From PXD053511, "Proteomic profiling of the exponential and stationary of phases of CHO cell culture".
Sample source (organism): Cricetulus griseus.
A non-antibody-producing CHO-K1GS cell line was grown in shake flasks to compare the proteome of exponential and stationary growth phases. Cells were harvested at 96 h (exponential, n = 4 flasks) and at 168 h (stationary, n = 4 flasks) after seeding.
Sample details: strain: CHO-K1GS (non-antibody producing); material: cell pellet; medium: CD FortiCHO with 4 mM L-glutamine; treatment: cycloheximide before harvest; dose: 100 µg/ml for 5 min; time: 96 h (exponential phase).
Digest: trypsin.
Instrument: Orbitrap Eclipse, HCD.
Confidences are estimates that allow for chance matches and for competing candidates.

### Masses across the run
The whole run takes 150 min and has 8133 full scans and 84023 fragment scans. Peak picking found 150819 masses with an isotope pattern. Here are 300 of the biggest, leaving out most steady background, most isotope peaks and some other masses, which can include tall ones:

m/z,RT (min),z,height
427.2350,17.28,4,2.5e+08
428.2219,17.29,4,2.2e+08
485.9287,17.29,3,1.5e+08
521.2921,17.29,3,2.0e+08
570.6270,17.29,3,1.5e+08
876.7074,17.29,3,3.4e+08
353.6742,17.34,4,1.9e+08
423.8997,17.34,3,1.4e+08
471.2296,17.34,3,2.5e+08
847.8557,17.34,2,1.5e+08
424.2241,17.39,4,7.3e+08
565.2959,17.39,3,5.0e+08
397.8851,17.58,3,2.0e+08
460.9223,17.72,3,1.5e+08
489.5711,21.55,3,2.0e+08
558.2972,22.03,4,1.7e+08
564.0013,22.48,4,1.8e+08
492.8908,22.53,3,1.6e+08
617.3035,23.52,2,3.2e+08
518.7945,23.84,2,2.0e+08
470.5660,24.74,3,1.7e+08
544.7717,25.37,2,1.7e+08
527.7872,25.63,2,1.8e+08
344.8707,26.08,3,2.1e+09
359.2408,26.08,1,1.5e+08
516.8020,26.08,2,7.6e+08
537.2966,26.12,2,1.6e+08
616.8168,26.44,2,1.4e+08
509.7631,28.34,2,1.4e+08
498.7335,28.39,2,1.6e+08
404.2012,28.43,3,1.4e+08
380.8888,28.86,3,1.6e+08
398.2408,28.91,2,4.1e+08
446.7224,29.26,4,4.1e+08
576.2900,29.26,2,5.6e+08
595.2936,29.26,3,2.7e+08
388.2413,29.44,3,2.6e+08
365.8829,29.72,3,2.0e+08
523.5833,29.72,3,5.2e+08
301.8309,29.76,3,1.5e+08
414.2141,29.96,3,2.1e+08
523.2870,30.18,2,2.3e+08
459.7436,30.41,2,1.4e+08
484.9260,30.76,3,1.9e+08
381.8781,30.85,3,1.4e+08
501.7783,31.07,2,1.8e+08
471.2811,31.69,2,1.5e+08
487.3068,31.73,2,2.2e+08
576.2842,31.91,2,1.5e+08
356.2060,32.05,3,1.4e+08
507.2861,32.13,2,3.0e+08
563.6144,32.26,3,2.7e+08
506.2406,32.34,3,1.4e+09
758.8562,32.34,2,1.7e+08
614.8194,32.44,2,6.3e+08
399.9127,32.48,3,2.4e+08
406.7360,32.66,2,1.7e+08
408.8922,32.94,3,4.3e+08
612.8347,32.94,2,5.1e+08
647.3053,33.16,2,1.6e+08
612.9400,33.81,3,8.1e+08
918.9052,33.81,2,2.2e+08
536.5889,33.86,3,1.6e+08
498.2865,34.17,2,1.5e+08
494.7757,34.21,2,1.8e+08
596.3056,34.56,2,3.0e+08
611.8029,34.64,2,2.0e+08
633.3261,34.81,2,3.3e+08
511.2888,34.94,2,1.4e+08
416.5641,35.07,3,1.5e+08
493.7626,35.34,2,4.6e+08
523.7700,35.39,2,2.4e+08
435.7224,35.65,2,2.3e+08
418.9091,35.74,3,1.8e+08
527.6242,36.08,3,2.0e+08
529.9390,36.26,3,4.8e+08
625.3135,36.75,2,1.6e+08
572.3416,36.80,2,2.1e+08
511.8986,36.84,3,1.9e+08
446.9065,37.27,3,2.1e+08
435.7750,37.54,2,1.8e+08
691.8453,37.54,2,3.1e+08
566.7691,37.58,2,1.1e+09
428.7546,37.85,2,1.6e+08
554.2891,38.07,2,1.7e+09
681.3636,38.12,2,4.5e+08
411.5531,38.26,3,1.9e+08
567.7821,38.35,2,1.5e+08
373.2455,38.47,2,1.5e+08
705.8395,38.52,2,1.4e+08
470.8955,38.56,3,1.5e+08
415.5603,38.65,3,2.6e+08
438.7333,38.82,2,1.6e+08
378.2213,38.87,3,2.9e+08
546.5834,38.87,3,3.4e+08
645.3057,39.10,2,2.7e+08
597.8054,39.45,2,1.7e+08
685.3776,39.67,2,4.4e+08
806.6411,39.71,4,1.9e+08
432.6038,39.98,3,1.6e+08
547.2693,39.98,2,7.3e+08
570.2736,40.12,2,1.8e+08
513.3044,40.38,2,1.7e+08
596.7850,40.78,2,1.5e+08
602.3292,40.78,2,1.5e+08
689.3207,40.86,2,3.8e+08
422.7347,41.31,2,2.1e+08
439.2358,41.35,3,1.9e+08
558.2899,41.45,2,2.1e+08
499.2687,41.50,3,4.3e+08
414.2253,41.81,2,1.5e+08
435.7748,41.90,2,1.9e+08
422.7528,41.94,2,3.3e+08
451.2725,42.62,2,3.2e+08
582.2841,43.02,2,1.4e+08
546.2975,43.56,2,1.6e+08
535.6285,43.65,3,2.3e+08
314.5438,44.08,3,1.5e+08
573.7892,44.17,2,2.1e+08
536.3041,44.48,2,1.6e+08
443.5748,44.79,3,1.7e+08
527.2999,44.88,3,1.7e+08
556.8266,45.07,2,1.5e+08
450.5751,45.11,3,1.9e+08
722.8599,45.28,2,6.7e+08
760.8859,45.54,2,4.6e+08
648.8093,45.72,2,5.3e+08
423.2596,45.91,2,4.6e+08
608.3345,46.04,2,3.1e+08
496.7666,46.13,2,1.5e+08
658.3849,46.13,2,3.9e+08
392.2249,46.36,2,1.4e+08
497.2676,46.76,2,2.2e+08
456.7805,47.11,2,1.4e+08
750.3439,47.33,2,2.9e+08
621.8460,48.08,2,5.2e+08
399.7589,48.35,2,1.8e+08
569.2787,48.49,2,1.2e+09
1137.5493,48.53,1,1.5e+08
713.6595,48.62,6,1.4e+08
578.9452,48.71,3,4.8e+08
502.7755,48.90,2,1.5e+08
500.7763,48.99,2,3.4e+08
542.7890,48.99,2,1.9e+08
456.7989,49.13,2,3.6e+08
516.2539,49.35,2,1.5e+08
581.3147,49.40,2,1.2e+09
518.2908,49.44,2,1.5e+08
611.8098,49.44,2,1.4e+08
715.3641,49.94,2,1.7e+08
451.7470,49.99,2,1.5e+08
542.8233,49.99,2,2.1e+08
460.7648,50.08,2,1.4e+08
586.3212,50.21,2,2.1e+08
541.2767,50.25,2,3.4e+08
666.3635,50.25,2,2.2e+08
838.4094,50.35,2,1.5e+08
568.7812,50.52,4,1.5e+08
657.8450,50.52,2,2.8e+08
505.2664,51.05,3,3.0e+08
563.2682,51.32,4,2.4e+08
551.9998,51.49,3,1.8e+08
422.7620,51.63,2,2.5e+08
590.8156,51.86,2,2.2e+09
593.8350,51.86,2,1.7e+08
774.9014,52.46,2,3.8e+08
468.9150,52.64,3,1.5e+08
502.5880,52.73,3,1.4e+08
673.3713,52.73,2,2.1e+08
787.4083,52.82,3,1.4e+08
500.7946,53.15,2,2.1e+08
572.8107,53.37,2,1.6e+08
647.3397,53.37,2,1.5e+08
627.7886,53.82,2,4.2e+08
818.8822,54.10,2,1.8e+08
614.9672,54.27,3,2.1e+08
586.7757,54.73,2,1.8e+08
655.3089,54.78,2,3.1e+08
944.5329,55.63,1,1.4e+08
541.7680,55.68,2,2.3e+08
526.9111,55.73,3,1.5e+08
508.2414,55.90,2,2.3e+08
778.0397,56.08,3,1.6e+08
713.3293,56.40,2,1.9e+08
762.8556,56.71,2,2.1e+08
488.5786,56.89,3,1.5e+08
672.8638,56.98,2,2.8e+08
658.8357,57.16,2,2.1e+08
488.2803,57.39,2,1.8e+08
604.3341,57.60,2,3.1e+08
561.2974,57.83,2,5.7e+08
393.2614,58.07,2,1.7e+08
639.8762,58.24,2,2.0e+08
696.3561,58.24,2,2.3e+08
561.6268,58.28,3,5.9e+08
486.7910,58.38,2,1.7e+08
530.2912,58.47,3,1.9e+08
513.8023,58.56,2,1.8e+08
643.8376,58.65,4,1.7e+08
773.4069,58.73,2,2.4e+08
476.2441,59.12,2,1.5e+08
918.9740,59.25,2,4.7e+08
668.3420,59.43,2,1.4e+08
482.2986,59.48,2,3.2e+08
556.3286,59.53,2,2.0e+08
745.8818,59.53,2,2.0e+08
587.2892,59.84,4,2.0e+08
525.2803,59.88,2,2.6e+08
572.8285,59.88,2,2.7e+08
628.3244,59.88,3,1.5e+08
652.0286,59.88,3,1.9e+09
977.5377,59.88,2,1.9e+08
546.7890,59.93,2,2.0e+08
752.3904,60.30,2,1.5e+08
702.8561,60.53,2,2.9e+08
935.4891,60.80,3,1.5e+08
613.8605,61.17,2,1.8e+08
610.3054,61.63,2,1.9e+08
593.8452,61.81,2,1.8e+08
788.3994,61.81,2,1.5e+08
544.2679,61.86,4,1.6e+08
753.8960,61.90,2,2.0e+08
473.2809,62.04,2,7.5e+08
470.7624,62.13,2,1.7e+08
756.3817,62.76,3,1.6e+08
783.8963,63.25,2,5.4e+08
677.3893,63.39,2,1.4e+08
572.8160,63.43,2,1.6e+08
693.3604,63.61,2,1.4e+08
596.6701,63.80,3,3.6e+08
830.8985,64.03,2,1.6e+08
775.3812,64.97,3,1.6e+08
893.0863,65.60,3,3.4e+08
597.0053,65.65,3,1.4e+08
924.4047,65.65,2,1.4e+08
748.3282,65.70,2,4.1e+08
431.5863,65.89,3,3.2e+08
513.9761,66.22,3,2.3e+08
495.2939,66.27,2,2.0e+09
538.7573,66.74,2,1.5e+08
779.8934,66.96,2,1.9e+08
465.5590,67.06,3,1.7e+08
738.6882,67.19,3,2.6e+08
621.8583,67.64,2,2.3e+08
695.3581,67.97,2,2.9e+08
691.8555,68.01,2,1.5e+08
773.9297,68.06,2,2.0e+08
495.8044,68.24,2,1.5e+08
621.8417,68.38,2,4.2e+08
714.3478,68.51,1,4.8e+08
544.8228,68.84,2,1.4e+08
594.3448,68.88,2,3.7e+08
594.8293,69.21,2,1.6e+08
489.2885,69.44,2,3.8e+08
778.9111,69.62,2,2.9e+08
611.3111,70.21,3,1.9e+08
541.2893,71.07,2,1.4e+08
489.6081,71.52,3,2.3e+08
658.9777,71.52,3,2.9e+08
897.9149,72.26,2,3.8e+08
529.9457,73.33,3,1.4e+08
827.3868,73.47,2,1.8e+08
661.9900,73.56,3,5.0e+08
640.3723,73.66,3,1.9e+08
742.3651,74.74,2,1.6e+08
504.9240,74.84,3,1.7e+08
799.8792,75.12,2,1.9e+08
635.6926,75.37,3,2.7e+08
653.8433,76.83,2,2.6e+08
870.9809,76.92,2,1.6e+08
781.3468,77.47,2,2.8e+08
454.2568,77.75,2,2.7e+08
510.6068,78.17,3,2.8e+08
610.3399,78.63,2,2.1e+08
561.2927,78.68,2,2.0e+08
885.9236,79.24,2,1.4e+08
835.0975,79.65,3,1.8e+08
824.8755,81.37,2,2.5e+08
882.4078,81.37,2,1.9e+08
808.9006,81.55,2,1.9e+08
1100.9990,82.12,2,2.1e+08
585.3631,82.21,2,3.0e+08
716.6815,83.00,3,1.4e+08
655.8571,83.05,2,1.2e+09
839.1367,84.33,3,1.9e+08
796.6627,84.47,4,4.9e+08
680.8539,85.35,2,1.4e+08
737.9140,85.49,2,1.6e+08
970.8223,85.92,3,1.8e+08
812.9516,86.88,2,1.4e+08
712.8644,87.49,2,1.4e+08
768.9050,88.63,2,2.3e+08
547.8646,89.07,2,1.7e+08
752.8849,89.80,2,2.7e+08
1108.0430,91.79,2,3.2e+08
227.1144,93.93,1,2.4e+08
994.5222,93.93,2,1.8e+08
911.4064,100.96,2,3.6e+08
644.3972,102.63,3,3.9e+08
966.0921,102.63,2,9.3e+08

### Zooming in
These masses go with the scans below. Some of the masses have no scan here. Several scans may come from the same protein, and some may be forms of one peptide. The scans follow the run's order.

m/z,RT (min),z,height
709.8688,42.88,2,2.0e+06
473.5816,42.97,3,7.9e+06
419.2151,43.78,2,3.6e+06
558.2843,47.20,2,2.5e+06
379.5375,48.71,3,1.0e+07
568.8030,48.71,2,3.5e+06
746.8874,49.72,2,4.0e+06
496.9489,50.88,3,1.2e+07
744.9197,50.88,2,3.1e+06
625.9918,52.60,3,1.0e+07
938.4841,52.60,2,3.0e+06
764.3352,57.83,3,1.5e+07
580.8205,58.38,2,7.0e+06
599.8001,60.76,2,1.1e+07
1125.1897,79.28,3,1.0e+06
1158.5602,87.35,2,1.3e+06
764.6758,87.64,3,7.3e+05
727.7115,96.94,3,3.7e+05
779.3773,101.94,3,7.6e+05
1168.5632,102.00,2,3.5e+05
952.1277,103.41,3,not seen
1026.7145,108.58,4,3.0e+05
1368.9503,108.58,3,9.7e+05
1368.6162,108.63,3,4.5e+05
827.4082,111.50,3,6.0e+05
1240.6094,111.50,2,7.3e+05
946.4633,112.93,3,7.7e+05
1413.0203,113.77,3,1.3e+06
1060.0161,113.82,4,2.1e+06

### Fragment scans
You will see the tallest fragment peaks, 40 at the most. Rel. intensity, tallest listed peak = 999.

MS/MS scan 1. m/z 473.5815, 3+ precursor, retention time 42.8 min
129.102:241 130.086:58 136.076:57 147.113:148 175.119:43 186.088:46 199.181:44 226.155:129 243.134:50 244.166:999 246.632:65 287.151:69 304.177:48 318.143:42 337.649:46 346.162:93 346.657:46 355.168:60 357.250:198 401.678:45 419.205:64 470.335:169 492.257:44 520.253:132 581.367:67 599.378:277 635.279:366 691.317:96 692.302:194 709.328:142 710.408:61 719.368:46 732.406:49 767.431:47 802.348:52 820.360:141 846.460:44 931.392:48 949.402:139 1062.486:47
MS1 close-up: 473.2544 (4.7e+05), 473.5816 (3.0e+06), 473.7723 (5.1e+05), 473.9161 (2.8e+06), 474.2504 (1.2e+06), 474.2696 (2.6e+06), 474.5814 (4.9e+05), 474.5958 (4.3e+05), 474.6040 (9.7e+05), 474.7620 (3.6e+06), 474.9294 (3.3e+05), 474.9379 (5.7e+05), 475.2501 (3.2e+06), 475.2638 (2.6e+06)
Annotated peaks: 244.17 = y2 | 635.28 = b5 | 599.38 = y5 | 129.10 = y1-H2O | 357.25 = y3 | 692.30 = b6 | 470.34 = y4 | 147.11 = y1 | 820.36 = b7 | 949.40 = b8 | 520.25 = b4 | 226.16 = y2-H2O | 287.15 = b2-NH3 | 581.37 = y5-H2O | 419.21 = b3 | 710.41 = y6-NH3 | 130.09 = y1-NH3 | 802.35 = b7-H2O | 243.13 = internal EL | 304.18 = b2 | 931.39 = b8-H2O | 767.43 = y7-NH3 | 1062.49 = b9 | 337.65 = b6-H2O++ | 186.09 = internal GQ | 346.66 = b6++ | 401.68 = b7-H2O++ | 492.26 = y9-NH3++ | 318.14 = b5++
Assignment: FRDTDGQELLPK (very high, 99%)

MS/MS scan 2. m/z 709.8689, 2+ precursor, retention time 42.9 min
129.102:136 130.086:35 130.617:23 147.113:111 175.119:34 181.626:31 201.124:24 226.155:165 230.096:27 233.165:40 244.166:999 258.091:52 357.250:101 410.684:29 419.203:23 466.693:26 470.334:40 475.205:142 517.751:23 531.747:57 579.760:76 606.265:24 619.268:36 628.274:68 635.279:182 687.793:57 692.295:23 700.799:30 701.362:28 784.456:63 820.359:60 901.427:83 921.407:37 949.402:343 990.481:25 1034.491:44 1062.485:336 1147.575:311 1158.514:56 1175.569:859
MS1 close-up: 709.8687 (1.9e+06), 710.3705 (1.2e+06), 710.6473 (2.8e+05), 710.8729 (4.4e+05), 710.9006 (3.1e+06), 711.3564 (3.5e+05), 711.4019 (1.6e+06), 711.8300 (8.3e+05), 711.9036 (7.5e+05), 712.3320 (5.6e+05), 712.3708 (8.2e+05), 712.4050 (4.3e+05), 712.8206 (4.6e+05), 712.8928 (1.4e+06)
The same neutral mass as scan 1, in a different charge state and at about the same time. Shared peaks include scan 1's b6, b7, b8, b9, y1, y2, y3 and y4.
Annotated peaks: 244.17 = y2 | 1175.57 = b10 | 949.40 = b8 | 1062.49 = b9 | 1147.58 = a10 | 635.28 = b5 | 226.16 = y2-H2O | 475.21 = b8++ | 129.10 = y1-H2O | 147.11 = y1 | 357.25 = y3 | 784.46 = y7 | 820.36 = b7 | 531.75 = b9++ | 1034.49 = a9 | 470.33 = y4 | 921.41 = a8 | 130.09 = y1-NH3 | 410.68 = b7++ | 466.69 = b8-NH3++ | 419.20 = b3 | 692.30 = b6
Assignment: FRDTDGQELLPK (very high, 99%)

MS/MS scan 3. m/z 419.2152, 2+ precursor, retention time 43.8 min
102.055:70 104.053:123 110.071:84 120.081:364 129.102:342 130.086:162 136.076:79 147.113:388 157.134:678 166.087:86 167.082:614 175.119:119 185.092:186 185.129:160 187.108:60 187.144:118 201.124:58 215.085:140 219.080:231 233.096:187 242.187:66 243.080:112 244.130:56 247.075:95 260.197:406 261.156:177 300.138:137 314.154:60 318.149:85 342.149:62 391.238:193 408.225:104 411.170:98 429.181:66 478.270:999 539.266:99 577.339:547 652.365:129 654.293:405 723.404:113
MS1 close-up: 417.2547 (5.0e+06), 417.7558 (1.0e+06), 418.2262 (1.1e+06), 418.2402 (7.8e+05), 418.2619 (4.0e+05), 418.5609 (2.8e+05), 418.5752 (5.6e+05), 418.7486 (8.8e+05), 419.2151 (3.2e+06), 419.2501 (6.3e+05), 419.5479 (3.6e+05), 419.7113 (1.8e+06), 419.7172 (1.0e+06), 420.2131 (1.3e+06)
Annotated peaks: 478.27 = y4 | 577.34 = y5 | 260.20 = y2 | 147.11 = y1 | 129.10 = y1-H2O | 219.08 = internal SM | 391.24 = y3 | 233.10 = a2 | 130.09 = y1-NH3 | 300.14 = internal MVS-H2O | 104.05 = imm. M | 243.08 = b2-H2O | 318.15 = internal MVS | 102.06 = a1 | 242.19 = y2-H2O | 429.18 = b4-H2O | 342.15 = b3-H2O | 187.11 = internal VS
Assignment: EMVSMLK (very high, 99%)

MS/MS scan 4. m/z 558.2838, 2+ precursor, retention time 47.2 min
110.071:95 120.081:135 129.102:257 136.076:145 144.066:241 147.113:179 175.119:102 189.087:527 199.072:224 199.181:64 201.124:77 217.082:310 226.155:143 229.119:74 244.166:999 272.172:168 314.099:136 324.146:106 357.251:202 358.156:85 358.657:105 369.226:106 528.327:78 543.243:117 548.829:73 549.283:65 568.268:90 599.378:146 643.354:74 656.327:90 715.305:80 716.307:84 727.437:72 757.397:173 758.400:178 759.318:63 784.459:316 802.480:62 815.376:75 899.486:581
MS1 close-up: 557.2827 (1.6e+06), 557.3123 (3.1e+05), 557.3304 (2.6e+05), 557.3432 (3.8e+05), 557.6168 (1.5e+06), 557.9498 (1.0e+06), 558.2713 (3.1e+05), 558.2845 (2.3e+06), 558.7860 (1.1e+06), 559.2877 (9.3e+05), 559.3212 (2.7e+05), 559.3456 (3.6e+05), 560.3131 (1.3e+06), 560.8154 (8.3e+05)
Against scan 1, the neutral mass is about 303.17 Da lighter. Shared peaks include scan 1's y1, y2, y3 and y5. Moved by the same mass: that scan's b4 to 217.08 (b2 here), b9 to 759.32 (b7 here).
Annotated peaks: 244.17 = y2 | 899.49 = y8 | 189.09 = a2 | 784.46 = y7 | 217.08 = b2 | 129.10 = y1-H2O | 199.07 = b2-H2O | 357.25 = y3 | 147.11 = y1 | 599.38 = y5 | 226.16 = y2-H2O | 314.10 = b3-H2O | 727.44 = y6 | 549.28 = precursor-H2O++ | 759.32 = b7
Assignment: DTDGQELLPK (very high, 99%)
Probable co-eluting peptide: HWPFM[+15.9949]VVNDAGRPK (3+), giving 324.15 = b2 | 528.33 = y5 | 568.27 = b4 | 643.35 = y6 | 715.31 = b5 | 757.40 = y7

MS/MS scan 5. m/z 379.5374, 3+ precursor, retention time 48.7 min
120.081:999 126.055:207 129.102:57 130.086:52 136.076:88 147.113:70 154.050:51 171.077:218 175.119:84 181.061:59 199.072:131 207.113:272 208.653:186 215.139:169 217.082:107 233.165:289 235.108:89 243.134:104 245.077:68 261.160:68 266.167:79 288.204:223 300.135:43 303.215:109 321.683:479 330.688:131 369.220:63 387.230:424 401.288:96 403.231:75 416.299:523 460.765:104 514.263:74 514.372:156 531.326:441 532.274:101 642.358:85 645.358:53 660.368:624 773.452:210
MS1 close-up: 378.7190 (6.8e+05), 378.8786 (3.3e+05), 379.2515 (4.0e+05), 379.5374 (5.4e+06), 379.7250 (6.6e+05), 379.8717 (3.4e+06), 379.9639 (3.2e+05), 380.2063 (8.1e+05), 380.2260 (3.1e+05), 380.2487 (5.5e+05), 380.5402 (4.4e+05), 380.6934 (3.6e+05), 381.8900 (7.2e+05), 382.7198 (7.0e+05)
Annotated peaks: 120.08 = imm. F | 660.37 = y5 | 416.30 = y3 | 321.68 = y5-H2O++ | 531.33 = y4 | 387.23 = y6++ | 233.17 = internal FL-CO | 207.11 = internal SF-CO | 773.45 = y6 | 208.65 = y3++ | 215.14 = internal LE-CO | 330.69 = y5++ | 199.07 = b2-H2O | 303.22 = y2 | 217.08 = b2 | 460.77 = y7++ | 243.13 = internal LE | 235.11 = internal SF | 642.36 = y5-H2O | 266.17 = y4++ | 514.26 = internal EDIR | 147.11 = y1 | 245.08 = internal ED | 261.16 = internal FL | 129.10 = y1-H2O | 130.09 = y1-NH3
Assignment: ESFLEDIRK (very high, 99%)

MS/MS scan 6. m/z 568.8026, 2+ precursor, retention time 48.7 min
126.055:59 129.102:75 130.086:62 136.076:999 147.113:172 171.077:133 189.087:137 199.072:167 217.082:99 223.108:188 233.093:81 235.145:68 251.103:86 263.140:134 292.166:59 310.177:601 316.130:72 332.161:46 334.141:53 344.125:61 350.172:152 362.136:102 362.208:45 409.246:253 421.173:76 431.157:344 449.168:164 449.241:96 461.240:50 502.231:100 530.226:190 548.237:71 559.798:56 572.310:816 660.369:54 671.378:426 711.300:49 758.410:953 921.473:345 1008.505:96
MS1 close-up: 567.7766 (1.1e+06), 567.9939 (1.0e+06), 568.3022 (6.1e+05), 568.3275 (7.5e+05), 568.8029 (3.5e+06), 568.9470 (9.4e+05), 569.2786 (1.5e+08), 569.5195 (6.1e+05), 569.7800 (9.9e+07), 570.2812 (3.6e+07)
The same neutral mass as scan 5, at another charge and at about the same time. Shared peaks include that scan's b2, y1 and y5.
Annotated peaks: 147.11 = y1 | 199.07 = b2-H2O | 189.09 = a2 | 217.08 = b2 | 129.10 = y1-H2O | 130.09 = y1-NH3 | 559.80 = precursor-H2O++ | 660.37 = y5
Assignment: ESFLEDIRK (high, 90%)
Probable co-eluting peptide: ESYSVYVYK (2+), giving 310.18 = y2 | 409.25 = y3 | 572.31 = y4 | 671.38 = y5 | 758.41 = y6 | 921.47 = y7 | 1008.51 = y8

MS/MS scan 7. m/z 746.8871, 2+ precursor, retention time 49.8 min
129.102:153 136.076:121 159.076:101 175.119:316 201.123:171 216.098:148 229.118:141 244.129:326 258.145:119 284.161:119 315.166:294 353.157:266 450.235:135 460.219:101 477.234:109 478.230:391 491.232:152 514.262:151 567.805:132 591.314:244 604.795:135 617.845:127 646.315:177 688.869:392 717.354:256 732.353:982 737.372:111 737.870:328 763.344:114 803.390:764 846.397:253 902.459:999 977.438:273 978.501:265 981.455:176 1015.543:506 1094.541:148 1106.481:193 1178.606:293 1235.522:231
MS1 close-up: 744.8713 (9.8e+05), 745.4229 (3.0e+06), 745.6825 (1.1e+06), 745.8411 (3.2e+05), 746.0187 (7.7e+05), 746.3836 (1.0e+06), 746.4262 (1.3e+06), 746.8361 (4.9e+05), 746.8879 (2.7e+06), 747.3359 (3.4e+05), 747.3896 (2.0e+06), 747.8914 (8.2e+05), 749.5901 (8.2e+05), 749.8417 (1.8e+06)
Annotated peaks: 902.46 = y10 | 732.35 = y8 | 803.39 = y9 | 1015.54 = y11 | 478.23 = b5 | 244.13 = b3 | 315.17 = b4 | 1178.61 = y12 | 591.31 = b6 | 129.10 = y1-H2O | 216.10 = internal GSA | 450.24 = a5 | 136.08 = imm. Y | 460.22 = b5-H2O | 159.08 = internal SA
Assignment: SGVAYIVAPSGSAADK (high, 90%)

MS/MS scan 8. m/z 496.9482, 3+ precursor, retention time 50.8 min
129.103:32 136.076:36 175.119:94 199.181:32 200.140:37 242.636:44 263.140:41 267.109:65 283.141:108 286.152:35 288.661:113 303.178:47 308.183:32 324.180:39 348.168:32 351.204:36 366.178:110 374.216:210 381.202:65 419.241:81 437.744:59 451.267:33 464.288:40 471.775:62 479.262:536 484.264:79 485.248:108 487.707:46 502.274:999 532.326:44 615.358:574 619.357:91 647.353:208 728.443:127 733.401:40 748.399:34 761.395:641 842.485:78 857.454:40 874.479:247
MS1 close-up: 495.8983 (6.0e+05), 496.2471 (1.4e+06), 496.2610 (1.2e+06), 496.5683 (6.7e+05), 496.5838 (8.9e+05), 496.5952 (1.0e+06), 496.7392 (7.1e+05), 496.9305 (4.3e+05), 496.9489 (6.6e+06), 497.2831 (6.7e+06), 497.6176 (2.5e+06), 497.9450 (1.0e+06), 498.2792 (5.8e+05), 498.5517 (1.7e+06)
Annotated peaks: 502.27 = y4 | 761.40 = b7 | 615.36 = y5 | 479.26 = b4 | 874.48 = b8 | 374.22 = y3 | 647.35 = b6 | 728.44 = y6 | 288.66 = b5++ | 366.18 = b3 | 485.25 = y4-NH3 | 283.14 = internal PAN | 175.12 = y1 | 619.36 = a6 | 484.26 = y4-H2O | 842.49 = y7 | 267.11 = b2 | 381.20 = b7++ | 437.74 = b8++ | 303.18 = y2 | 733.40 = a7 | 857.45 = b8-NH3 | 324.18 = b6++ | 286.15 = y2-NH3 | 451.27 = a4 | 308.18 = y5++ | 348.17 = b3-H2O
Assignment: HEVLPANLIQAQR (very high, 99%)

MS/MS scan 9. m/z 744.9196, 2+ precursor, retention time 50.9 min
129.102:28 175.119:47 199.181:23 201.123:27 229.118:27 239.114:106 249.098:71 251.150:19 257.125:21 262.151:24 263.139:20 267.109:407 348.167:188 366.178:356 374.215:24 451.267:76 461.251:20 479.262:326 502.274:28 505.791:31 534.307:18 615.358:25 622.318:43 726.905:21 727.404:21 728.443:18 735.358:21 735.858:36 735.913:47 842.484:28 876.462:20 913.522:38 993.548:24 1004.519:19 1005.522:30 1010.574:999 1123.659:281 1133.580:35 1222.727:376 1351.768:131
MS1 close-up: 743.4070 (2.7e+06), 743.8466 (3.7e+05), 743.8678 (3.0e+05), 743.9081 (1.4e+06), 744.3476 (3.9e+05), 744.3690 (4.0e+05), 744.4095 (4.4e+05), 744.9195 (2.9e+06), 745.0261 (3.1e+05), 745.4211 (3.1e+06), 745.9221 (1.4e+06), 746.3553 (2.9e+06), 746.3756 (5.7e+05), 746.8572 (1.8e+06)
The same neutral mass as scan 8, at another charge and at about the same time. Recurring here: that scan's b3, b4, y1, y3, y4, y5, y6 and y7.
Annotated peaks: 1010.57 = y9 | 267.11 = b2 | 1222.73 = y11 | 366.18 = b3 | 479.26 = b4 | 1123.66 = y10 | 348.17 = b3-H2O | 1351.77 = y12 | 239.11 = a2 | 451.27 = a4 | 249.10 = b2-H2O | 735.91 = precursor-H2O++ | 175.12 = y1 | 913.52 = y8 | 505.79 = y9++ | 842.48 = y7 | 502.27 = y4 | 229.12 = internal EV | 201.12 = internal EV-CO | 615.36 = y5 | 374.22 = y3 | 993.55 = y9-NH3 | 461.25 = b4-H2O | 728.44 = y6
Assignment: HEVLPANLIQAQR (very high, 99%)

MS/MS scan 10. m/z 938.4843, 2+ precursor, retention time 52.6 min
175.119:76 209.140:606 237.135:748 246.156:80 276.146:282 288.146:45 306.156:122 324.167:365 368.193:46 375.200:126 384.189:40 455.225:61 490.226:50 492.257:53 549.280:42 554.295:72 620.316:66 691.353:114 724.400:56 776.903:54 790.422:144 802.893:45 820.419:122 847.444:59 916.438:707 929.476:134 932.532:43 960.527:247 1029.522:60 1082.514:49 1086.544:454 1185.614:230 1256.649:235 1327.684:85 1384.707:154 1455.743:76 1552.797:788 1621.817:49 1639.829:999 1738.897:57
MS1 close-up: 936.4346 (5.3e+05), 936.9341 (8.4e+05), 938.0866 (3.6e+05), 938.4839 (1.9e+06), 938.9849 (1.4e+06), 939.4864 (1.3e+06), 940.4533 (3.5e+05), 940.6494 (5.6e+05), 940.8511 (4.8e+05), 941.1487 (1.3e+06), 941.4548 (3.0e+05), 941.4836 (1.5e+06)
Annotated peaks: 1639.83 = y17 | 1552.80 = y16 | 237.14 = b2 | 916.44 = y8 | 209.14 = a2 | 1086.54 = y10 | 324.17 = b3 | 960.53 = b11 | 1256.65 = y12 | 1185.61 = y11 | 1384.71 = y14 | 790.42 = b9 | 929.48 = precursor-H2O++ | 375.20 = y3 | 306.16 = b3-H2O | 820.42 = y17++ | 691.35 = b8 | 1327.68 = y13 | 246.16 = y2 | 175.12 = y1 | 1455.74 = y15 | 620.32 = b7 | 1029.52 = y9 | 847.44 = b10 | 1738.90 = y18 | 776.90 = y16++ | 492.26 = b5 | 490.23 = y4 | 1621.82 = y17-H2O | 368.19 = internal PAGAA | 932.53 = a11 | 549.28 = b6
Assignment: HVSPAGAAVGIPLSEDEAR (very high, 99%)

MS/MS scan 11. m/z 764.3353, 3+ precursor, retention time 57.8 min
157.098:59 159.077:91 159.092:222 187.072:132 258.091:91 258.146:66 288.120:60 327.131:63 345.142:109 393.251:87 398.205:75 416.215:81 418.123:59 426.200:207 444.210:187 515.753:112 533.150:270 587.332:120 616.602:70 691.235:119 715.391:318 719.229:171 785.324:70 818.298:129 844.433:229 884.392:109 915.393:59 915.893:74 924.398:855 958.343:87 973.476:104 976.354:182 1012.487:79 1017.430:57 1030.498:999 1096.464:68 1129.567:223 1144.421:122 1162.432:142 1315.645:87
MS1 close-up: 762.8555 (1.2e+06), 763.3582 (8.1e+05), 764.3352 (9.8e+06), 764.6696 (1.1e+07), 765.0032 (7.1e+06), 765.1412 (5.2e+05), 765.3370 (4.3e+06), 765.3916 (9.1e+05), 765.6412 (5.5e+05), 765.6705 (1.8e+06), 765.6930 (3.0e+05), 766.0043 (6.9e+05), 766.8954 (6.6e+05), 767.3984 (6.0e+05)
Annotated peaks: 1030.50 = y10 | 924.40 = y16++ | 715.39 = y7 | 533.15 = internal PC[+57.0215]C[+57.0215]D | 844.43 = y8 | 1129.57 = y11 | 159.09 = imm. W | 426.20 = b5-H2O | 444.21 = b5 | 976.35 = b9 | 719.23 = internal PC[+57.0215]C[+57.0215]DW | 1162.43 = b10 | 187.07 = internal GE | 818.30 = internal PC[+57.0215]C[+57.0215]DWV | 1144.42 = b10-H2O | 587.33 = y5 | 515.75 = y10++ | 345.14 = internal GTGE | 973.48 = y9 | 258.09 = internal PC[+57.0215] | 159.08 = internal GT | 393.25 = y3 | 958.34 = b9-H2O | 1315.65 = y12 | 416.22 = a5 | 1012.49 = y10-H2O | 915.89 = y16-NH3++ | 1096.46 = y20++ | 258.15 = b3 | 288.12 = internal TGE | 418.12 = internal PC[+57.0215]C[+57.0215] | 157.10 = b2 | 915.39 = y16-H2O++ | 1017.43 = y18++
Assignment: VGTGEPC[+57.0215]C[+57.0215]DWVGEEGAGHFVK (very high, 99%)

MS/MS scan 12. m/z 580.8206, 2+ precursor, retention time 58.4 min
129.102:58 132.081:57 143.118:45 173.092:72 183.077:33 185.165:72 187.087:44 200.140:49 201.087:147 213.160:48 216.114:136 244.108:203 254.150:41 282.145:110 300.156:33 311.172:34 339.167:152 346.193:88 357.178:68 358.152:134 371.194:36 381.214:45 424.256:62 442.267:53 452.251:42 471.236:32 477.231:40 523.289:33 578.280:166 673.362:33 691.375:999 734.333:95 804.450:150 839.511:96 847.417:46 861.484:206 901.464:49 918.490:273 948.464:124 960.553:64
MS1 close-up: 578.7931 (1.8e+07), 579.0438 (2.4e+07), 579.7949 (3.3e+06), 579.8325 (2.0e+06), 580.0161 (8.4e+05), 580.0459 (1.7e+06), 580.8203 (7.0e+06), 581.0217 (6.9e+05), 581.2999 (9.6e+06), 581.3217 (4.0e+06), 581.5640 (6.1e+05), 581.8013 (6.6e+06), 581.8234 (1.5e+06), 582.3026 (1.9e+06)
Annotated peaks: 691.38 = y7 | 861.48 = y9 | 339.17 = b4-H2O | 201.09 = b2 | 282.15 = b3-H2O | 346.19 = y7++ | 173.09 = a2 | 357.18 = b4 | 960.55 = y10 | 129.10 = y1-H2O | 381.21 = y3 | 452.25 = y4 | 311.17 = internal PAAA | 673.36 = y7-H2O | 300.16 = b3 | 183.08 = b2-H2O | 523.29 = y5
Assignment: EAVGIPAAASFK (very high, 99%)
Probable co-eluting peptide: GWNILTNSEK (2+), giving 244.11 = b2 | 358.15 = b3 | 471.24 = b4 | 477.23 = y4 | 578.28 = y5 | 804.45 = y7 | 918.49 = y8

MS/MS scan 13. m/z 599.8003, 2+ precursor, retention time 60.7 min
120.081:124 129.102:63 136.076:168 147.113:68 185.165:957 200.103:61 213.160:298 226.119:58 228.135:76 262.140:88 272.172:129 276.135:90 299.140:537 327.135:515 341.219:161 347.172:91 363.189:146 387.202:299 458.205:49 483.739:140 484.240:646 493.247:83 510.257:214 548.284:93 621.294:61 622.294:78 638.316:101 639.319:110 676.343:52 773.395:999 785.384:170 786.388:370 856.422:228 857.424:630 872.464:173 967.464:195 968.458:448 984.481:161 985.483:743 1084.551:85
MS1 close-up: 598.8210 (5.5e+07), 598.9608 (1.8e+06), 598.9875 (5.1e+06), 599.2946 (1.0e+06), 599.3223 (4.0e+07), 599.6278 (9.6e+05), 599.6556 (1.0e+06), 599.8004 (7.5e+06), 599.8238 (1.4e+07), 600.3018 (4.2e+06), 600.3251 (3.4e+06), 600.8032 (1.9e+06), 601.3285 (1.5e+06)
Annotated peaks: 773.40 = y6 | 299.14 = a2 | 327.14 = b2 | 387.20 = y6++ | 872.46 = y7 | 136.08 = imm. Y | 272.17 = y2 | 120.08 = imm. F | 548.28 = y4 | 676.34 = y5
Assignment: YYVPQFEPR (very high, 99%)
Probable co-eluting peptide: LVQAFQFTDK (2+), giving 147.11 = y1 | 213.16 = b2 | 262.14 = y2 | 341.22 = b3 | 363.19 = y3 | 510.26 = y4 | 638.32 = y5 | 785.38 = y6 | 856.42 = y7 | 984.48 = y8

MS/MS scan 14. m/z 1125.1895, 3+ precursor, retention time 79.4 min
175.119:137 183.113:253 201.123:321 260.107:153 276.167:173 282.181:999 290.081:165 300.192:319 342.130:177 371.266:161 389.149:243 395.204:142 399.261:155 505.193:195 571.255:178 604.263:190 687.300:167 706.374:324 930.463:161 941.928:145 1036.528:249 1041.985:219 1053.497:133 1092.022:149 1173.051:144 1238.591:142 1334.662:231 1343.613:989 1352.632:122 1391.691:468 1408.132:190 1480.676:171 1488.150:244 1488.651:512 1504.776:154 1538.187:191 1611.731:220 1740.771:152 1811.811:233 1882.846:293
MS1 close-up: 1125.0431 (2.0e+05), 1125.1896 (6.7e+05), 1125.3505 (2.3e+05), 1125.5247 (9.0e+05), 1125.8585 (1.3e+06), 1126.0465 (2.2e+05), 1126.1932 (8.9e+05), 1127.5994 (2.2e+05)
Annotated peaks: 282.18 = b3-H2O | 1343.61 = y24++ | 1488.65 = y26++ isotope | 706.37 = y6 | 201.12 = b2 | 300.19 = b3 | 1882.85 = y17 | 183.11 = b2-H2O | 1036.53 = y9 | 1488.15 = y26++ | 389.15 = internal VC[+57.0215]E | 1811.81 = y16 | 1611.73 = y14 | 1041.99 = y19++ | 505.19 = internal PEDY | 1408.13 = y25++ | 604.26 = internal PEDYV | 342.13 = internal PED | 276.17 = y2 | 1480.68 = y13 | 290.08 = internal C[+57.0215]E | 371.27 = a4 | 399.26 = b4 | 260.11 = internal VC[+57.0215] | 1740.77 = y15 | 941.93 = y17++ | 1173.05 = y21++ | 1238.59 = y11 | 175.12 = y1 | 1352.63 = y12
Assignment: VTVVC[+57.0215]EPEDYVTVAAEMQNSDSKDTSLETR (very high, 99%)
Probable co-eluting peptide: SNTSPEELGPLANQLTSDYGR (2+), giving 395.20 = y3 | 1053.50 = y9 | 1391.69 = y13 | 1504.78 = y14

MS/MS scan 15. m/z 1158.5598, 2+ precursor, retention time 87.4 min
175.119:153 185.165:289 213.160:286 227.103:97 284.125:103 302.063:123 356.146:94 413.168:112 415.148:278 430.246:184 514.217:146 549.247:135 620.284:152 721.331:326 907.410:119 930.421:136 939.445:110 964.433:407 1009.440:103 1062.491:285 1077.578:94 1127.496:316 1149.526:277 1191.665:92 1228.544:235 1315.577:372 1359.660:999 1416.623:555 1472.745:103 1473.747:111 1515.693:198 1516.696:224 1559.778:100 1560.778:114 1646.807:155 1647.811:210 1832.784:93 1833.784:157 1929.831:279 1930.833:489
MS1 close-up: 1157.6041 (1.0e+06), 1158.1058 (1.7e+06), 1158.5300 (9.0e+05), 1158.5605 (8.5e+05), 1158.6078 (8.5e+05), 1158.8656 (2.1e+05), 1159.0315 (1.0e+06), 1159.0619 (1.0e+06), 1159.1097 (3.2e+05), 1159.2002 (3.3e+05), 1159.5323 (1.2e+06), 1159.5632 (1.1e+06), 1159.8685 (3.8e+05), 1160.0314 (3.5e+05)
Annotated peaks: 1359.66 = y11 | 1062.49 = y8 | 1149.53 = y9 | 1647.81 = y14 isotope | 430.25 = y3 | 1646.81 = y14 | 1560.78 = y13 isotope | 413.17 = b4 | 1473.75 = y12 isotope | 939.45 = b10-H2O | 284.13 = b3 | 1472.75 = y12 | 1559.78 = y13 | 356.15 = internal PEE
Assignment: GPEEGSLSSLPISPYENEPWK (high, 90%)

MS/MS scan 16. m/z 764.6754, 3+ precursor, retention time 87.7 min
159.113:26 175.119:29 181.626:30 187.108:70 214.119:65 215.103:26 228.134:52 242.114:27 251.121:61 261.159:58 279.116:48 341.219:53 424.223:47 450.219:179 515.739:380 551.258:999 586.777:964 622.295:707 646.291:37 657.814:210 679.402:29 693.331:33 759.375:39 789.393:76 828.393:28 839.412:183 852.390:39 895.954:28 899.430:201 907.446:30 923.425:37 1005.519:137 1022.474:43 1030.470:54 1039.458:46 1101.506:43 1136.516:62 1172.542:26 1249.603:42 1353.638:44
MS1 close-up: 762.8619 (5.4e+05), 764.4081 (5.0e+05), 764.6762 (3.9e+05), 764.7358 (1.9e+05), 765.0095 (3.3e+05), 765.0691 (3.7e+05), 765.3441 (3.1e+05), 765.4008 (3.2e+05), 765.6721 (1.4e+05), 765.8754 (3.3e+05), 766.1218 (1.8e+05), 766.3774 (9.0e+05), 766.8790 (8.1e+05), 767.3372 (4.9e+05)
Annotated peaks: 187.11 = a2 | 261.16 = y2 | 1039.46 = b9 | 852.39 = y6 | 923.43 = y7 | 215.10 = b2
Assignment: DVLGMQHEEMAQAFEEWNK (high, 90%)

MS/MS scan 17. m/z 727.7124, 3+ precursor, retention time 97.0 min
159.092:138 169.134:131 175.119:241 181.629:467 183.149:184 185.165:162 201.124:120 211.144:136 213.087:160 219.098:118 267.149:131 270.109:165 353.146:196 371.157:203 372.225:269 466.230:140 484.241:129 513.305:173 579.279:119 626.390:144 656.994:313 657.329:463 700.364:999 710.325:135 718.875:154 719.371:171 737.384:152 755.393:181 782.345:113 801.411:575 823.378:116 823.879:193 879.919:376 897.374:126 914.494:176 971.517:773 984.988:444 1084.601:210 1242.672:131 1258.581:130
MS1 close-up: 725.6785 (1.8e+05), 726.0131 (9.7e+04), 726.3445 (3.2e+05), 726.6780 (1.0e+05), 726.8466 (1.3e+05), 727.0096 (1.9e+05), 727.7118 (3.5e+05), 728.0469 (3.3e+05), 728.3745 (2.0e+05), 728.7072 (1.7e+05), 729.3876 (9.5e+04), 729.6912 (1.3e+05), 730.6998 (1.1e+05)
Annotated peaks: 657.33 = y18+++ isotope | 984.99 = y18++ | 879.92 = y16++ | 656.99 = y18+++ | 175.12 = y1 | 823.88 = y15++ isotope | 185.17 = a2 | 823.38 = y15++ | 782.35 = y7
Assignment: LVPLLNTGDIIIDGGNSEYR, carrying a sodium ion in place of a proton (+21.982 Da) at an undetermined site (low, 40%)

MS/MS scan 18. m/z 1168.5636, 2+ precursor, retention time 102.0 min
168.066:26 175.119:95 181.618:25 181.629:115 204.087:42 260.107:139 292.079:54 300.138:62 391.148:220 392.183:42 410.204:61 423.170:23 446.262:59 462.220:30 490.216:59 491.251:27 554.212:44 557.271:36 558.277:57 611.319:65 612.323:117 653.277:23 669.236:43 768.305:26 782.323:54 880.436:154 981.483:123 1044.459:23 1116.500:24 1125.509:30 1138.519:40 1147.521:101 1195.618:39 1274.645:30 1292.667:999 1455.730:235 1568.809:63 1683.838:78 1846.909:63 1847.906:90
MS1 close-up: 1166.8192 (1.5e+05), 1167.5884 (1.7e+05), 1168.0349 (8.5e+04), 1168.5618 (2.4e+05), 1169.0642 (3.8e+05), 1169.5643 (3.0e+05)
Annotated peaks: 1292.67 = y12 | 1455.73 = y13 | 391.15 = b3 | 880.44 = y8 | 260.11 = b2 | 981.48 = y9 | 175.12 = y1 | 1847.91 = y16 isotope | 1683.84 = y15 | 1568.81 = y14 | 1846.91 = y16 | 300.14 = internal PMA | 490.22 = b4 | 292.08 = internal C[+57.0215]M | 554.21 = internal C[+57.0215]MVY | 392.18 = internal YDL | 1195.62 = y11 | 1274.65 = y12-H2O | 462.22 = a4 | 491.25 = internal VYDL | 768.31 = b6 | 1044.46 = b8 | 653.28 = b5
Assignment: VC[+57.0215]MVYDLYPTLTPMATAYAR (very high, 99%)

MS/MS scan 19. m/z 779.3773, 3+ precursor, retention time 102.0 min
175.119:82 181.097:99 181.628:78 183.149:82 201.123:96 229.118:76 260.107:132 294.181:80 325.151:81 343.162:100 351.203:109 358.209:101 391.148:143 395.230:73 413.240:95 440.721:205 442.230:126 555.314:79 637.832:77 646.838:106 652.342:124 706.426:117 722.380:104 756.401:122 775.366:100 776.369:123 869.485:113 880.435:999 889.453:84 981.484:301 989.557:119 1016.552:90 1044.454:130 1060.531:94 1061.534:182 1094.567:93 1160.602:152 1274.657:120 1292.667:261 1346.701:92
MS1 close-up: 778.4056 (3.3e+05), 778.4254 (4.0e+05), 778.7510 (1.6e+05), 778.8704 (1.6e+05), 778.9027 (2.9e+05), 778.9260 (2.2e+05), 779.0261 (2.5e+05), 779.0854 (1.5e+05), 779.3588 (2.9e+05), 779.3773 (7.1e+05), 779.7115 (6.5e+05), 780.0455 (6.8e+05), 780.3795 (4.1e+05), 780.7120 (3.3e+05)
The same neutral mass as scan 18, at another charge and at about the same time. The peaks in common include scan 18's b2, b3, b8, y1, y8, y9 and y12.
Annotated peaks: 880.44 = y8 | 981.48 = y9 | 1292.67 = y12 | 440.72 = y8++ | 391.15 = b3 | 260.11 = b2 | 1044.45 = b8 | 652.34 = y6 | 1274.66 = y12-H2O | 646.84 = y12++ | 201.12 = internal DL-CO | 413.24 = internal PTLT | 1094.57 = y10 | 175.12 = y1 | 637.83 = y12-H2O++ | 229.12 = internal DL
Assignment: VC[+57.0215]MVYDLYPTLTPMATAYAR (high, 90%)

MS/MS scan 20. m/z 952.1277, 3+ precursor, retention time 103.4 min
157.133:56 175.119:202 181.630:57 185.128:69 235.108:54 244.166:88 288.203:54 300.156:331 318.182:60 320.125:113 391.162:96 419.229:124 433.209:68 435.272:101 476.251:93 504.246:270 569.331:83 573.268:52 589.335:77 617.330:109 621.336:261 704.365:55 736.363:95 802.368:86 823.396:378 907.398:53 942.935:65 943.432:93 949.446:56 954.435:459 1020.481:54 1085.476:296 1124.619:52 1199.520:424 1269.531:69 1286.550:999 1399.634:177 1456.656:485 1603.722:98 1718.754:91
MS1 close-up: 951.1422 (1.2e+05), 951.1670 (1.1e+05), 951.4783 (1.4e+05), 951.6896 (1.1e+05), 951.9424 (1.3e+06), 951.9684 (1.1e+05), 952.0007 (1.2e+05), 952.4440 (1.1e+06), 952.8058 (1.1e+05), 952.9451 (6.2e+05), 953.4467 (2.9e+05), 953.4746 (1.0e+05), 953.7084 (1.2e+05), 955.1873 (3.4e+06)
Annotated peaks: 175.12 = y1 | 802.37 = y6-H2O | 1020.48 = y8 | 907.40 = y7
Assignment: VVSTGVQAGIPM[+15.9949]PC[+57.0215]FTTALSFYDGYR selected as M+1 (very low, 35%)

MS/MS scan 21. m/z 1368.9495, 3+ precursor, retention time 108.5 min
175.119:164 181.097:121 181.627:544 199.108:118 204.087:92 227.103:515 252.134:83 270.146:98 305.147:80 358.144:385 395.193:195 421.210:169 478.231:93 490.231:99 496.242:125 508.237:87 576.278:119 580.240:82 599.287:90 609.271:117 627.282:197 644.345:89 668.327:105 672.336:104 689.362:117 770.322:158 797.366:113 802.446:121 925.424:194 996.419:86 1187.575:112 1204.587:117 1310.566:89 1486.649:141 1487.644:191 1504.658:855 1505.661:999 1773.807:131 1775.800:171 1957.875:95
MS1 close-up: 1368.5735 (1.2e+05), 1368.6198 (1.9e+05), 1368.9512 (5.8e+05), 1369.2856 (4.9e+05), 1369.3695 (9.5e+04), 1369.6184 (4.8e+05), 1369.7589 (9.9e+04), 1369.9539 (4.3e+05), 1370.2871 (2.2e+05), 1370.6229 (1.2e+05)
Annotated peaks: 1505.66 = y15 isotope | 1504.66 = y15 | 358.14 = internal MPE | 627.28 = internal PEMPTA | 395.19 = internal PPAE | 1487.64 = y15-NH3 | 421.21 = internal PPPE | 1486.65 = y15-H2O | 1773.81 = y18 | 496.24 = internal PPAET | 802.45 = b7 | 576.28 = b5 | 689.36 = b6 | 1204.59 = b11 | 672.34 = b6-NH3 | 270.15 = internal PTA | 1310.57 = y13 | 508.24 = internal PPPES | 252.13 = internal GPP | 580.24 = y6 | 305.15 = y3
Assignment: LYQGNLLEESGPPPESMMPEMPTAPPAETATEQMGSQSA selected as M+1 (low, 60%)

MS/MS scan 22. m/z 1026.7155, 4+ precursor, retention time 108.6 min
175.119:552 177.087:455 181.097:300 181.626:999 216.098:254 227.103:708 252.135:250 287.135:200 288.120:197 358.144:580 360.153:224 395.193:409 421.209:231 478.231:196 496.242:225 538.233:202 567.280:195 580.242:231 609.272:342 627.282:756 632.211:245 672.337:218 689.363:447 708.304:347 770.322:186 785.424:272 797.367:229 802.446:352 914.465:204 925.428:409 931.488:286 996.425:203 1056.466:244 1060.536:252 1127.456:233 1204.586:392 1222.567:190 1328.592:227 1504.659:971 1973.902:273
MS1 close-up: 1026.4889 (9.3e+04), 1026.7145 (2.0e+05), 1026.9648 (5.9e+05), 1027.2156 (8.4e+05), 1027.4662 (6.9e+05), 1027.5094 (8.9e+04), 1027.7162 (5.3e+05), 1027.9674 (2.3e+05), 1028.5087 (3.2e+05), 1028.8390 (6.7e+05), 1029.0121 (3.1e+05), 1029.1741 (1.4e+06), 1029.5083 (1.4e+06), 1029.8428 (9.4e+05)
Annotated peaks: 1504.66 = y15 | 627.28 = internal PEMPTA | 358.14 = internal MPE | 177.09 = y2 | 689.36 = b6 | 395.19 = internal PPAE | 1204.59 = b11 | 802.45 = b7 | 708.30 = y7 | 931.49 = b8 | 1973.90 = b18 | 785.42 = b7-NH3 | 1060.54 = b9 | 252.14 = internal GPP | 421.21 = internal PPPE | 580.24 = y6 | 496.24 = internal PPAET | 360.15 = internal GSQS | 672.34 = b6-NH3 | 914.47 = b8-NH3 | 287.14 = y3-H2O | 288.12 = y3-NH3 | 567.28 = internal PPAETA
Assignment: LYQGNLLEESGPPPESMMPEMPTAPPAETATEQMGSQSA (high, 90%)

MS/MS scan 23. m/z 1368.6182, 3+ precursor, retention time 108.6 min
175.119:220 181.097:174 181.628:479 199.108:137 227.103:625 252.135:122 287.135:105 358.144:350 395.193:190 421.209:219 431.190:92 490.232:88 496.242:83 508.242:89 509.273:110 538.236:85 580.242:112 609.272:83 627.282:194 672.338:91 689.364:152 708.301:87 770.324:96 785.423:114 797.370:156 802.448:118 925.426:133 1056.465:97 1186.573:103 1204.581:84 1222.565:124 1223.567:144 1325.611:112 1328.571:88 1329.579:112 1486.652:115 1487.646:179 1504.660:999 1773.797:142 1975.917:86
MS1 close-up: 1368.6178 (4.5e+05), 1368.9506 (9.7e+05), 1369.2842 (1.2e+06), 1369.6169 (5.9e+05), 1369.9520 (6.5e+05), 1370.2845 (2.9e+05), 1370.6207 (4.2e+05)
Same neutral mass as scan 22, at another charge and at about the same time. Recurring here: scan 22's b6, b7, b11, y6, y7 and y15.
Annotated peaks: 1504.66 = y15 | 358.14 = internal MPE | 421.21 = internal PPPE | 627.28 = internal PEMPTA | 395.19 = internal PPAE | 1487.65 = y15-NH3 | 689.36 = b6 | 1773.80 = y18 | 252.14 = internal GPP | 802.45 = b7 | 1486.65 = y15-H2O | 785.42 = b7-NH3 | 580.24 = y6 | 287.14 = y3-H2O | 1186.57 = b11-H2O | 431.19 = y5-H2O | 672.34 = b6-NH3 | 508.24 = internal PPPES | 708.30 = y7 | 1204.58 = b11 | 496.24 = internal PPAET
Assignment: LYQGNLLEESGPPPESMMPEMPTAPPAETATEQMGSQSA (low, 60%)

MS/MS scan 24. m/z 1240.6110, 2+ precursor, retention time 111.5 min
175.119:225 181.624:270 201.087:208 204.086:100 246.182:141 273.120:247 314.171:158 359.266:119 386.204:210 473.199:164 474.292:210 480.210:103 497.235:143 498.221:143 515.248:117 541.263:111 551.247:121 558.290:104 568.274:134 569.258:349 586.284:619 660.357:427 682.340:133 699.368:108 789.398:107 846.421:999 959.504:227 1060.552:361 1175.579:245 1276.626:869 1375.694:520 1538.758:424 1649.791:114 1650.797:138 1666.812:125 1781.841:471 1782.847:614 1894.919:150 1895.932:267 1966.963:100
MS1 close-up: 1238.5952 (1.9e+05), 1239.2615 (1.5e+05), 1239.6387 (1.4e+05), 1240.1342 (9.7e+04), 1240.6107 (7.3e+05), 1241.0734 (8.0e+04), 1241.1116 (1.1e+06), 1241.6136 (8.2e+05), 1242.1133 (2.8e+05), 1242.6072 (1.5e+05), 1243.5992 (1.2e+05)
Annotated peaks: 846.42 = y8 | 1276.63 = y12 | 586.28 = b6 | 1782.85 = y16 isotope | 1375.69 = y13 | 1781.84 = y16 | 660.36 = y6 | 1538.76 = y14 | 1060.55 = y10 | 569.26 = b6-NH3 | 1895.93 = y17 isotope | 273.12 = internal SNA | 1175.58 = y11 | 959.50 = y9 | 386.20 = internal ISNA | 474.29 = y4 | 201.09 = b2 | 314.17 = b3 | 1894.92 = y17 | 497.24 = b5-H2O | 498.22 = b5-NH3 | 246.18 = y2 | 1650.80 = y15-NH3 isotope | 568.27 = b6-H2O | 682.34 = b7-NH3 | 1666.81 = y15 | 359.27 = y3 | 515.25 = b5 | 1649.79 = y15-NH3 | 699.37 = b7 | 789.40 = y7 | 558.29 = a6
Assignment: AEISNAIDQYVTDTIGEGEDLVK (very high, 99%)

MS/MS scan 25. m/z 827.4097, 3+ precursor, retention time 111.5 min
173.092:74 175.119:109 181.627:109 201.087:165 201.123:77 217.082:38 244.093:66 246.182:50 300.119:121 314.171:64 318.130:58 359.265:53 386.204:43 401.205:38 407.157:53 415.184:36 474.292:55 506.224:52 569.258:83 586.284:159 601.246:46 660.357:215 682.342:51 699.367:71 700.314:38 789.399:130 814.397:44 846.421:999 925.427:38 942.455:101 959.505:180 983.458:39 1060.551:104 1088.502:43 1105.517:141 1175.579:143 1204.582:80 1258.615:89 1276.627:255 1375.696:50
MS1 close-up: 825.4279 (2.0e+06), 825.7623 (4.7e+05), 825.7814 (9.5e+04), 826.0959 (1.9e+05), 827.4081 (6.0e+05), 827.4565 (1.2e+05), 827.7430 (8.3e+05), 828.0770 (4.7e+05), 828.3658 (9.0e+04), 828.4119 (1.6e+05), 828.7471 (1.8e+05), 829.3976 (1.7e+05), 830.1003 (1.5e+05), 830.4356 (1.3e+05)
The same neutral mass as scan 24, at another charge and at about the same time. Recurring here: scan 24's y6, y7, y8, y9, y10, y11, y12 and y13.
Annotated peaks: 846.42 = y8 | 1276.63 = y12 | 660.36 = y6 | 959.51 = y9 | 201.09 = b2 | 586.28 = b6 | 1175.58 = y11 | 1105.52 = b10 | 789.40 = y7 | 300.12 = internal TDT-H2O | 1060.55 = y10 | 942.46 = b9 | 1258.62 = y12-H2O | 569.26 = b6-NH3 | 1204.58 = b11 | 201.12 = internal IS | 173.09 = a2 | 699.37 = b7 | 244.09 = internal DQ | 314.17 = b3 | 318.13 = internal TDT | 474.29 = y4 | 407.16 = internal DQY | 359.27 = y3 | 506.22 = internal DQYV | 682.34 = b7-NH3 | 246.18 = y2 | 1375.70 = y13 | 814.40 = b8 | 386.20 = internal ISNA | 401.21 = b4 | 925.43 = b9-NH3 | 217.08 = internal TD | 415.18 = internal GEDL
Assignment: AEISNAIDQYVTDTIGEGEDLVK (very high, 99%)

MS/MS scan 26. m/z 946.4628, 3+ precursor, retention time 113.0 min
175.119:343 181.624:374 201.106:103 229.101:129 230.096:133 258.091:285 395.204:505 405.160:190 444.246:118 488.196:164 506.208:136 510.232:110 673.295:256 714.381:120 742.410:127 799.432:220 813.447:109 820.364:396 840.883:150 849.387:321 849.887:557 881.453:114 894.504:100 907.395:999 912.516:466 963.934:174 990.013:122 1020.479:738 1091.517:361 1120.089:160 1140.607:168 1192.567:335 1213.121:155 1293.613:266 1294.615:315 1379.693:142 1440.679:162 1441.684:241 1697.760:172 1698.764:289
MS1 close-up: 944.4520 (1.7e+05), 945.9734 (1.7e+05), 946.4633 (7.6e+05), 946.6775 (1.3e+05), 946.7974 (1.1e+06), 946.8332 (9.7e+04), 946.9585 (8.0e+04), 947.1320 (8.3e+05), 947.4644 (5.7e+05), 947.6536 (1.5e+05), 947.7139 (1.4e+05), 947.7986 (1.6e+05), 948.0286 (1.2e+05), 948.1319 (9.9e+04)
Annotated peaks: 907.40 = y7 | 1020.48 = y8 | 849.89 = y14++ isotope | 395.20 = y3 | 912.52 = b10 | 820.36 = y6 | 1091.52 = y9 | 175.12 = y1 | 1192.57 = y10 | 849.39 = y14++ | 1294.62 = y11 isotope | 1698.76 = y14 isotope | 258.09 = internal PC[+57.0215] | 1293.61 = y11 | 673.30 = y5 | 1441.68 = y12 isotope | 799.43 = b9 | 405.16 = internal PC[+57.0215]F | 1697.76 = y14 | 1140.61 = b12 | 1440.68 = y12 | 1379.69 = b14-H2O | 506.21 = internal PC[+57.0215]FT | 230.10 = internal PC[+57.0215]-CO | 229.10 = internal PM | 742.41 = b8 | 444.25 = b5 | 510.23 = y4 | 201.11 = internal PM-CO | 894.50 = b10-H2O
Assignment: VVSTGVQAGIPMPC[+57.0215]FTTALSFYDGYR (very high, 99%)

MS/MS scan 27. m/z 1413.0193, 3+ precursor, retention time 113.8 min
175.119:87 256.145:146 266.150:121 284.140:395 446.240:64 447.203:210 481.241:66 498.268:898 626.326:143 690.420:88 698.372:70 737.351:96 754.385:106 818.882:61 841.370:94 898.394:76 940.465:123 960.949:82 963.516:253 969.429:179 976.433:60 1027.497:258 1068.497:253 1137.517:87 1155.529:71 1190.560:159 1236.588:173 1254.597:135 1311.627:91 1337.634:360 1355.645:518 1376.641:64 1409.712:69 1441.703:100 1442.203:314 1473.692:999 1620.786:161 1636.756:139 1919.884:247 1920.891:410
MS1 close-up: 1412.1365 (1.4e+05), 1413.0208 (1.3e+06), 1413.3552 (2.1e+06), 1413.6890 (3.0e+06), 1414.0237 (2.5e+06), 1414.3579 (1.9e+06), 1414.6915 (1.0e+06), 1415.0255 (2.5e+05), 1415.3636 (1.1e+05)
Annotated peaks: 1473.69 = y11 | 498.27 = y4 | 1355.65 = b14 | 1920.89 = y14 isotope | 284.14 = internal PW | 1337.63 = b14-H2O | 1442.20 = y24++ isotope | 1027.50 = y8 | 1068.50 = b11 | 1919.88 = y14 | 447.20 = internal PWY | 969.43 = b10 | 1236.59 = b13-H2O | 1620.79 = b17 | 1190.56 = y9 | 256.15 = internal PW-CO | 626.33 = y5 | 1636.76 = y12 | 1254.60 = b13 | 940.47 = y7 | 266.15 = internal PPA | 754.39 = y6 | 1441.70 = y24++ | 737.35 = y11++ | 841.37 = b8 | 175.12 = y1 | 1137.52 = b12-H2O | 898.39 = b9 | 1155.53 = b12 | 481.24 = y4-NH3 | 1376.64 = y10 | 818.88 = y12++
Assignment: DTDLSTAHGAVSVTPPAPTLLSGEPWYPWYSWQQPPER (very high, 99%)

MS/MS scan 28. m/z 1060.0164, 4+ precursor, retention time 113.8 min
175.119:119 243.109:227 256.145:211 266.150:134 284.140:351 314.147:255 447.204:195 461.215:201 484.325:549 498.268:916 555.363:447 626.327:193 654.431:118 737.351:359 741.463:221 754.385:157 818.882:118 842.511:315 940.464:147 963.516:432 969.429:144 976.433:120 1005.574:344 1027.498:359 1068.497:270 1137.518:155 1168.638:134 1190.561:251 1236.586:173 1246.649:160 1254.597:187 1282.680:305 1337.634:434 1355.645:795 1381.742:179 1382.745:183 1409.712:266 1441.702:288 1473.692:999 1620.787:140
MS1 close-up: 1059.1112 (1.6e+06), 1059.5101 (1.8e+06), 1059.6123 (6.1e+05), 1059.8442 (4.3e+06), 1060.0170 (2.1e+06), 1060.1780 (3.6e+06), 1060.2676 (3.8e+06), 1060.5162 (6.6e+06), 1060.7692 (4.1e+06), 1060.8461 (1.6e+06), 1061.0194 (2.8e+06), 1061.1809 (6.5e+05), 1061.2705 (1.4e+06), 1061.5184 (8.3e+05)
Same neutral mass as scan 27, in a different charge state and at about the same time. Recurring here: that scan's y6, y7, y8, y9, y11, y11++, y12++ and y24++.
Annotated peaks: 1473.69 = y11 | 498.27 = y4 | 1355.65 = b14 | 1337.63 = b14-H2O | 737.35 = y11++ | 1027.50 = y8 | 284.14 = internal PW | 1441.70 = y24++ | 1068.50 = b11 | 1190.56 = y9 | 256.15 = internal PW-CO | 447.20 = internal PWY | 626.33 = y5 | 1254.60 = b13 | 1236.59 = b13-H2O | 754.39 = y6 | 1137.52 = b12-H2O | 940.46 = y7 | 969.43 = b10 | 1620.79 = b17 | 266.15 = internal PPA | 175.12 = y1 | 818.88 = y12++
Assignment: DTDLSTAHGAVSVTPPAPTLLSGEPWYPWYSWQQPPER (high, 90%)
Probable co-eluting peptide: NQAFIEMNTEEAANTMVNYYTSVAPVLR (3+), giving 243.11 = b2 | 314.15 = b3 | 461.22 = b4 | 484.33 = y4 | 555.36 = y5 | 654.43 = y6 | 741.46 = y7 | 842.51 = y8 | 1005.57 = y9 | 1168.64 = y10 | 1282.68 = y11 | 1381.74 = y12

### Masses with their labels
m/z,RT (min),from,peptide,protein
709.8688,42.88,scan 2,FRDTDGQELLPK,Pgd
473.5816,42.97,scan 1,FRDTDGQELLPK,Pgd
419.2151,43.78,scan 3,EMVSMLK,Pgd
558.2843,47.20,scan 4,DTDGQELLPK,Pgd
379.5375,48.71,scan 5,ESFLEDIRK,Pgd
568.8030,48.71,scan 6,ESFLEDIRK,Pgd
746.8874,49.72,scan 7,SGVAYIVAPSGSAADK,Atic
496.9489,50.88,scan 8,HEVLPANLIQAQR,Pgd
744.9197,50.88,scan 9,HEVLPANLIQAQR,Pgd
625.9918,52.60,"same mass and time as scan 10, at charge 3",HVSPAGAAVGIPLSEDEAR,Atic
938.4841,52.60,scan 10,HVSPAGAAVGIPLSEDEAR,Atic
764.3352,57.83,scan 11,VGTGEPC[+57.0215]C[+57.0215]DWVGEEGAGHFVK,Pgd
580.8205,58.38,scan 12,EAVGIPAAASFK,Atic
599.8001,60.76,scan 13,YYVPQFEPR,Mrps18b
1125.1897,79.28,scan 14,VTVVC[+57.0215]EPEDYVTVAAEMQNSDSKDTSLETR,Atic
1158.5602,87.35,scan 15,GPEEGSLSSLPISPYENEPWK,Mrps18b
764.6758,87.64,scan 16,DVLGMQHEEMAQAFEEWNK,Pgd
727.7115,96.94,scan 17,LVPLLNTGDIIIDGGNSEYR with a sodium ion in place of a proton (+21.982 Da); the site is not settled (only a guess),"Pgd, if the peptide is right"
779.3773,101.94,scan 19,VC[+57.0215]MVYDLYPTLTPMATAYAR,Atic
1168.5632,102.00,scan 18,VC[+57.0215]MVYDLYPTLTPMATAYAR,Atic
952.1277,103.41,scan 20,VVSTGVQAGIPM[+15.9949]PC[+57.0215]FTTALSFYDGYR selected as M+1 (only a guess),"Pgd, if the peptide is right"
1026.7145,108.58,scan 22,LYQGNLLEESGPPPESMMPEMPTAPPAETATEQMGSQSA,Mrps18b
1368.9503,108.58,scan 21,LYQGNLLEESGPPPESMMPEMPTAPPAETATEQMGSQSA selected as M+1 (uncertain),"Mrps18b, if the peptide is right"
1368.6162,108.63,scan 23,LYQGNLLEESGPPPESMMPEMPTAPPAETATEQMGSQSA (uncertain),"Mrps18b, if the peptide is right"
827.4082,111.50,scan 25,AEISNAIDQYVTDTIGEGEDLVK,Atic
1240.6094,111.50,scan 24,AEISNAIDQYVTDTIGEGEDLVK,Atic
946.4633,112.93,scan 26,VVSTGVQAGIPMPC[+57.0215]FTTALSFYDGYR,Pgd
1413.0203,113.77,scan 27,DTDLSTAHGAVSVTPPAPTLLSGEPWYPWYSWQQPPER,Mrps18b
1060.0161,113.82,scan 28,DTDLSTAHGAVSVTPPAPTLLSGEPWYPWYSWQQPPER,Mrps18b

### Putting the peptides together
- Scans 1, 2, 3, 4, 5, 6, 8, 9, 11, 16 and 26: 8 peptides of 6-phosphogluconate dehydrogenase, decarboxylating (Pgd, A0A8C2LHM0). These scans cover residues 60-66, 164-184, 207-225, 242-253, 317-325 and 409-447 of its 483 residues. Scans 17 and 20 may belong here too.
- Scans 7, 10, 12, 14, 18, 19, 24 and 25: 6 peptides of Bifunctional purine biosynthesis protein ATIC (Atic, G3I1V4). These scans cover residues 142-171, 255-305, 485-507 and 554-569 of its 592 residues.
- Scans 13, 15, 22, 27 and 28: 4 peptides of Small ribosomal subunit protein mS40 (Mrps18b, A0A061IKJ3). These scans cover residues 34-54, 162-208 and 216-254 of its 254 residues. Scans 21 and 23 may belong here too.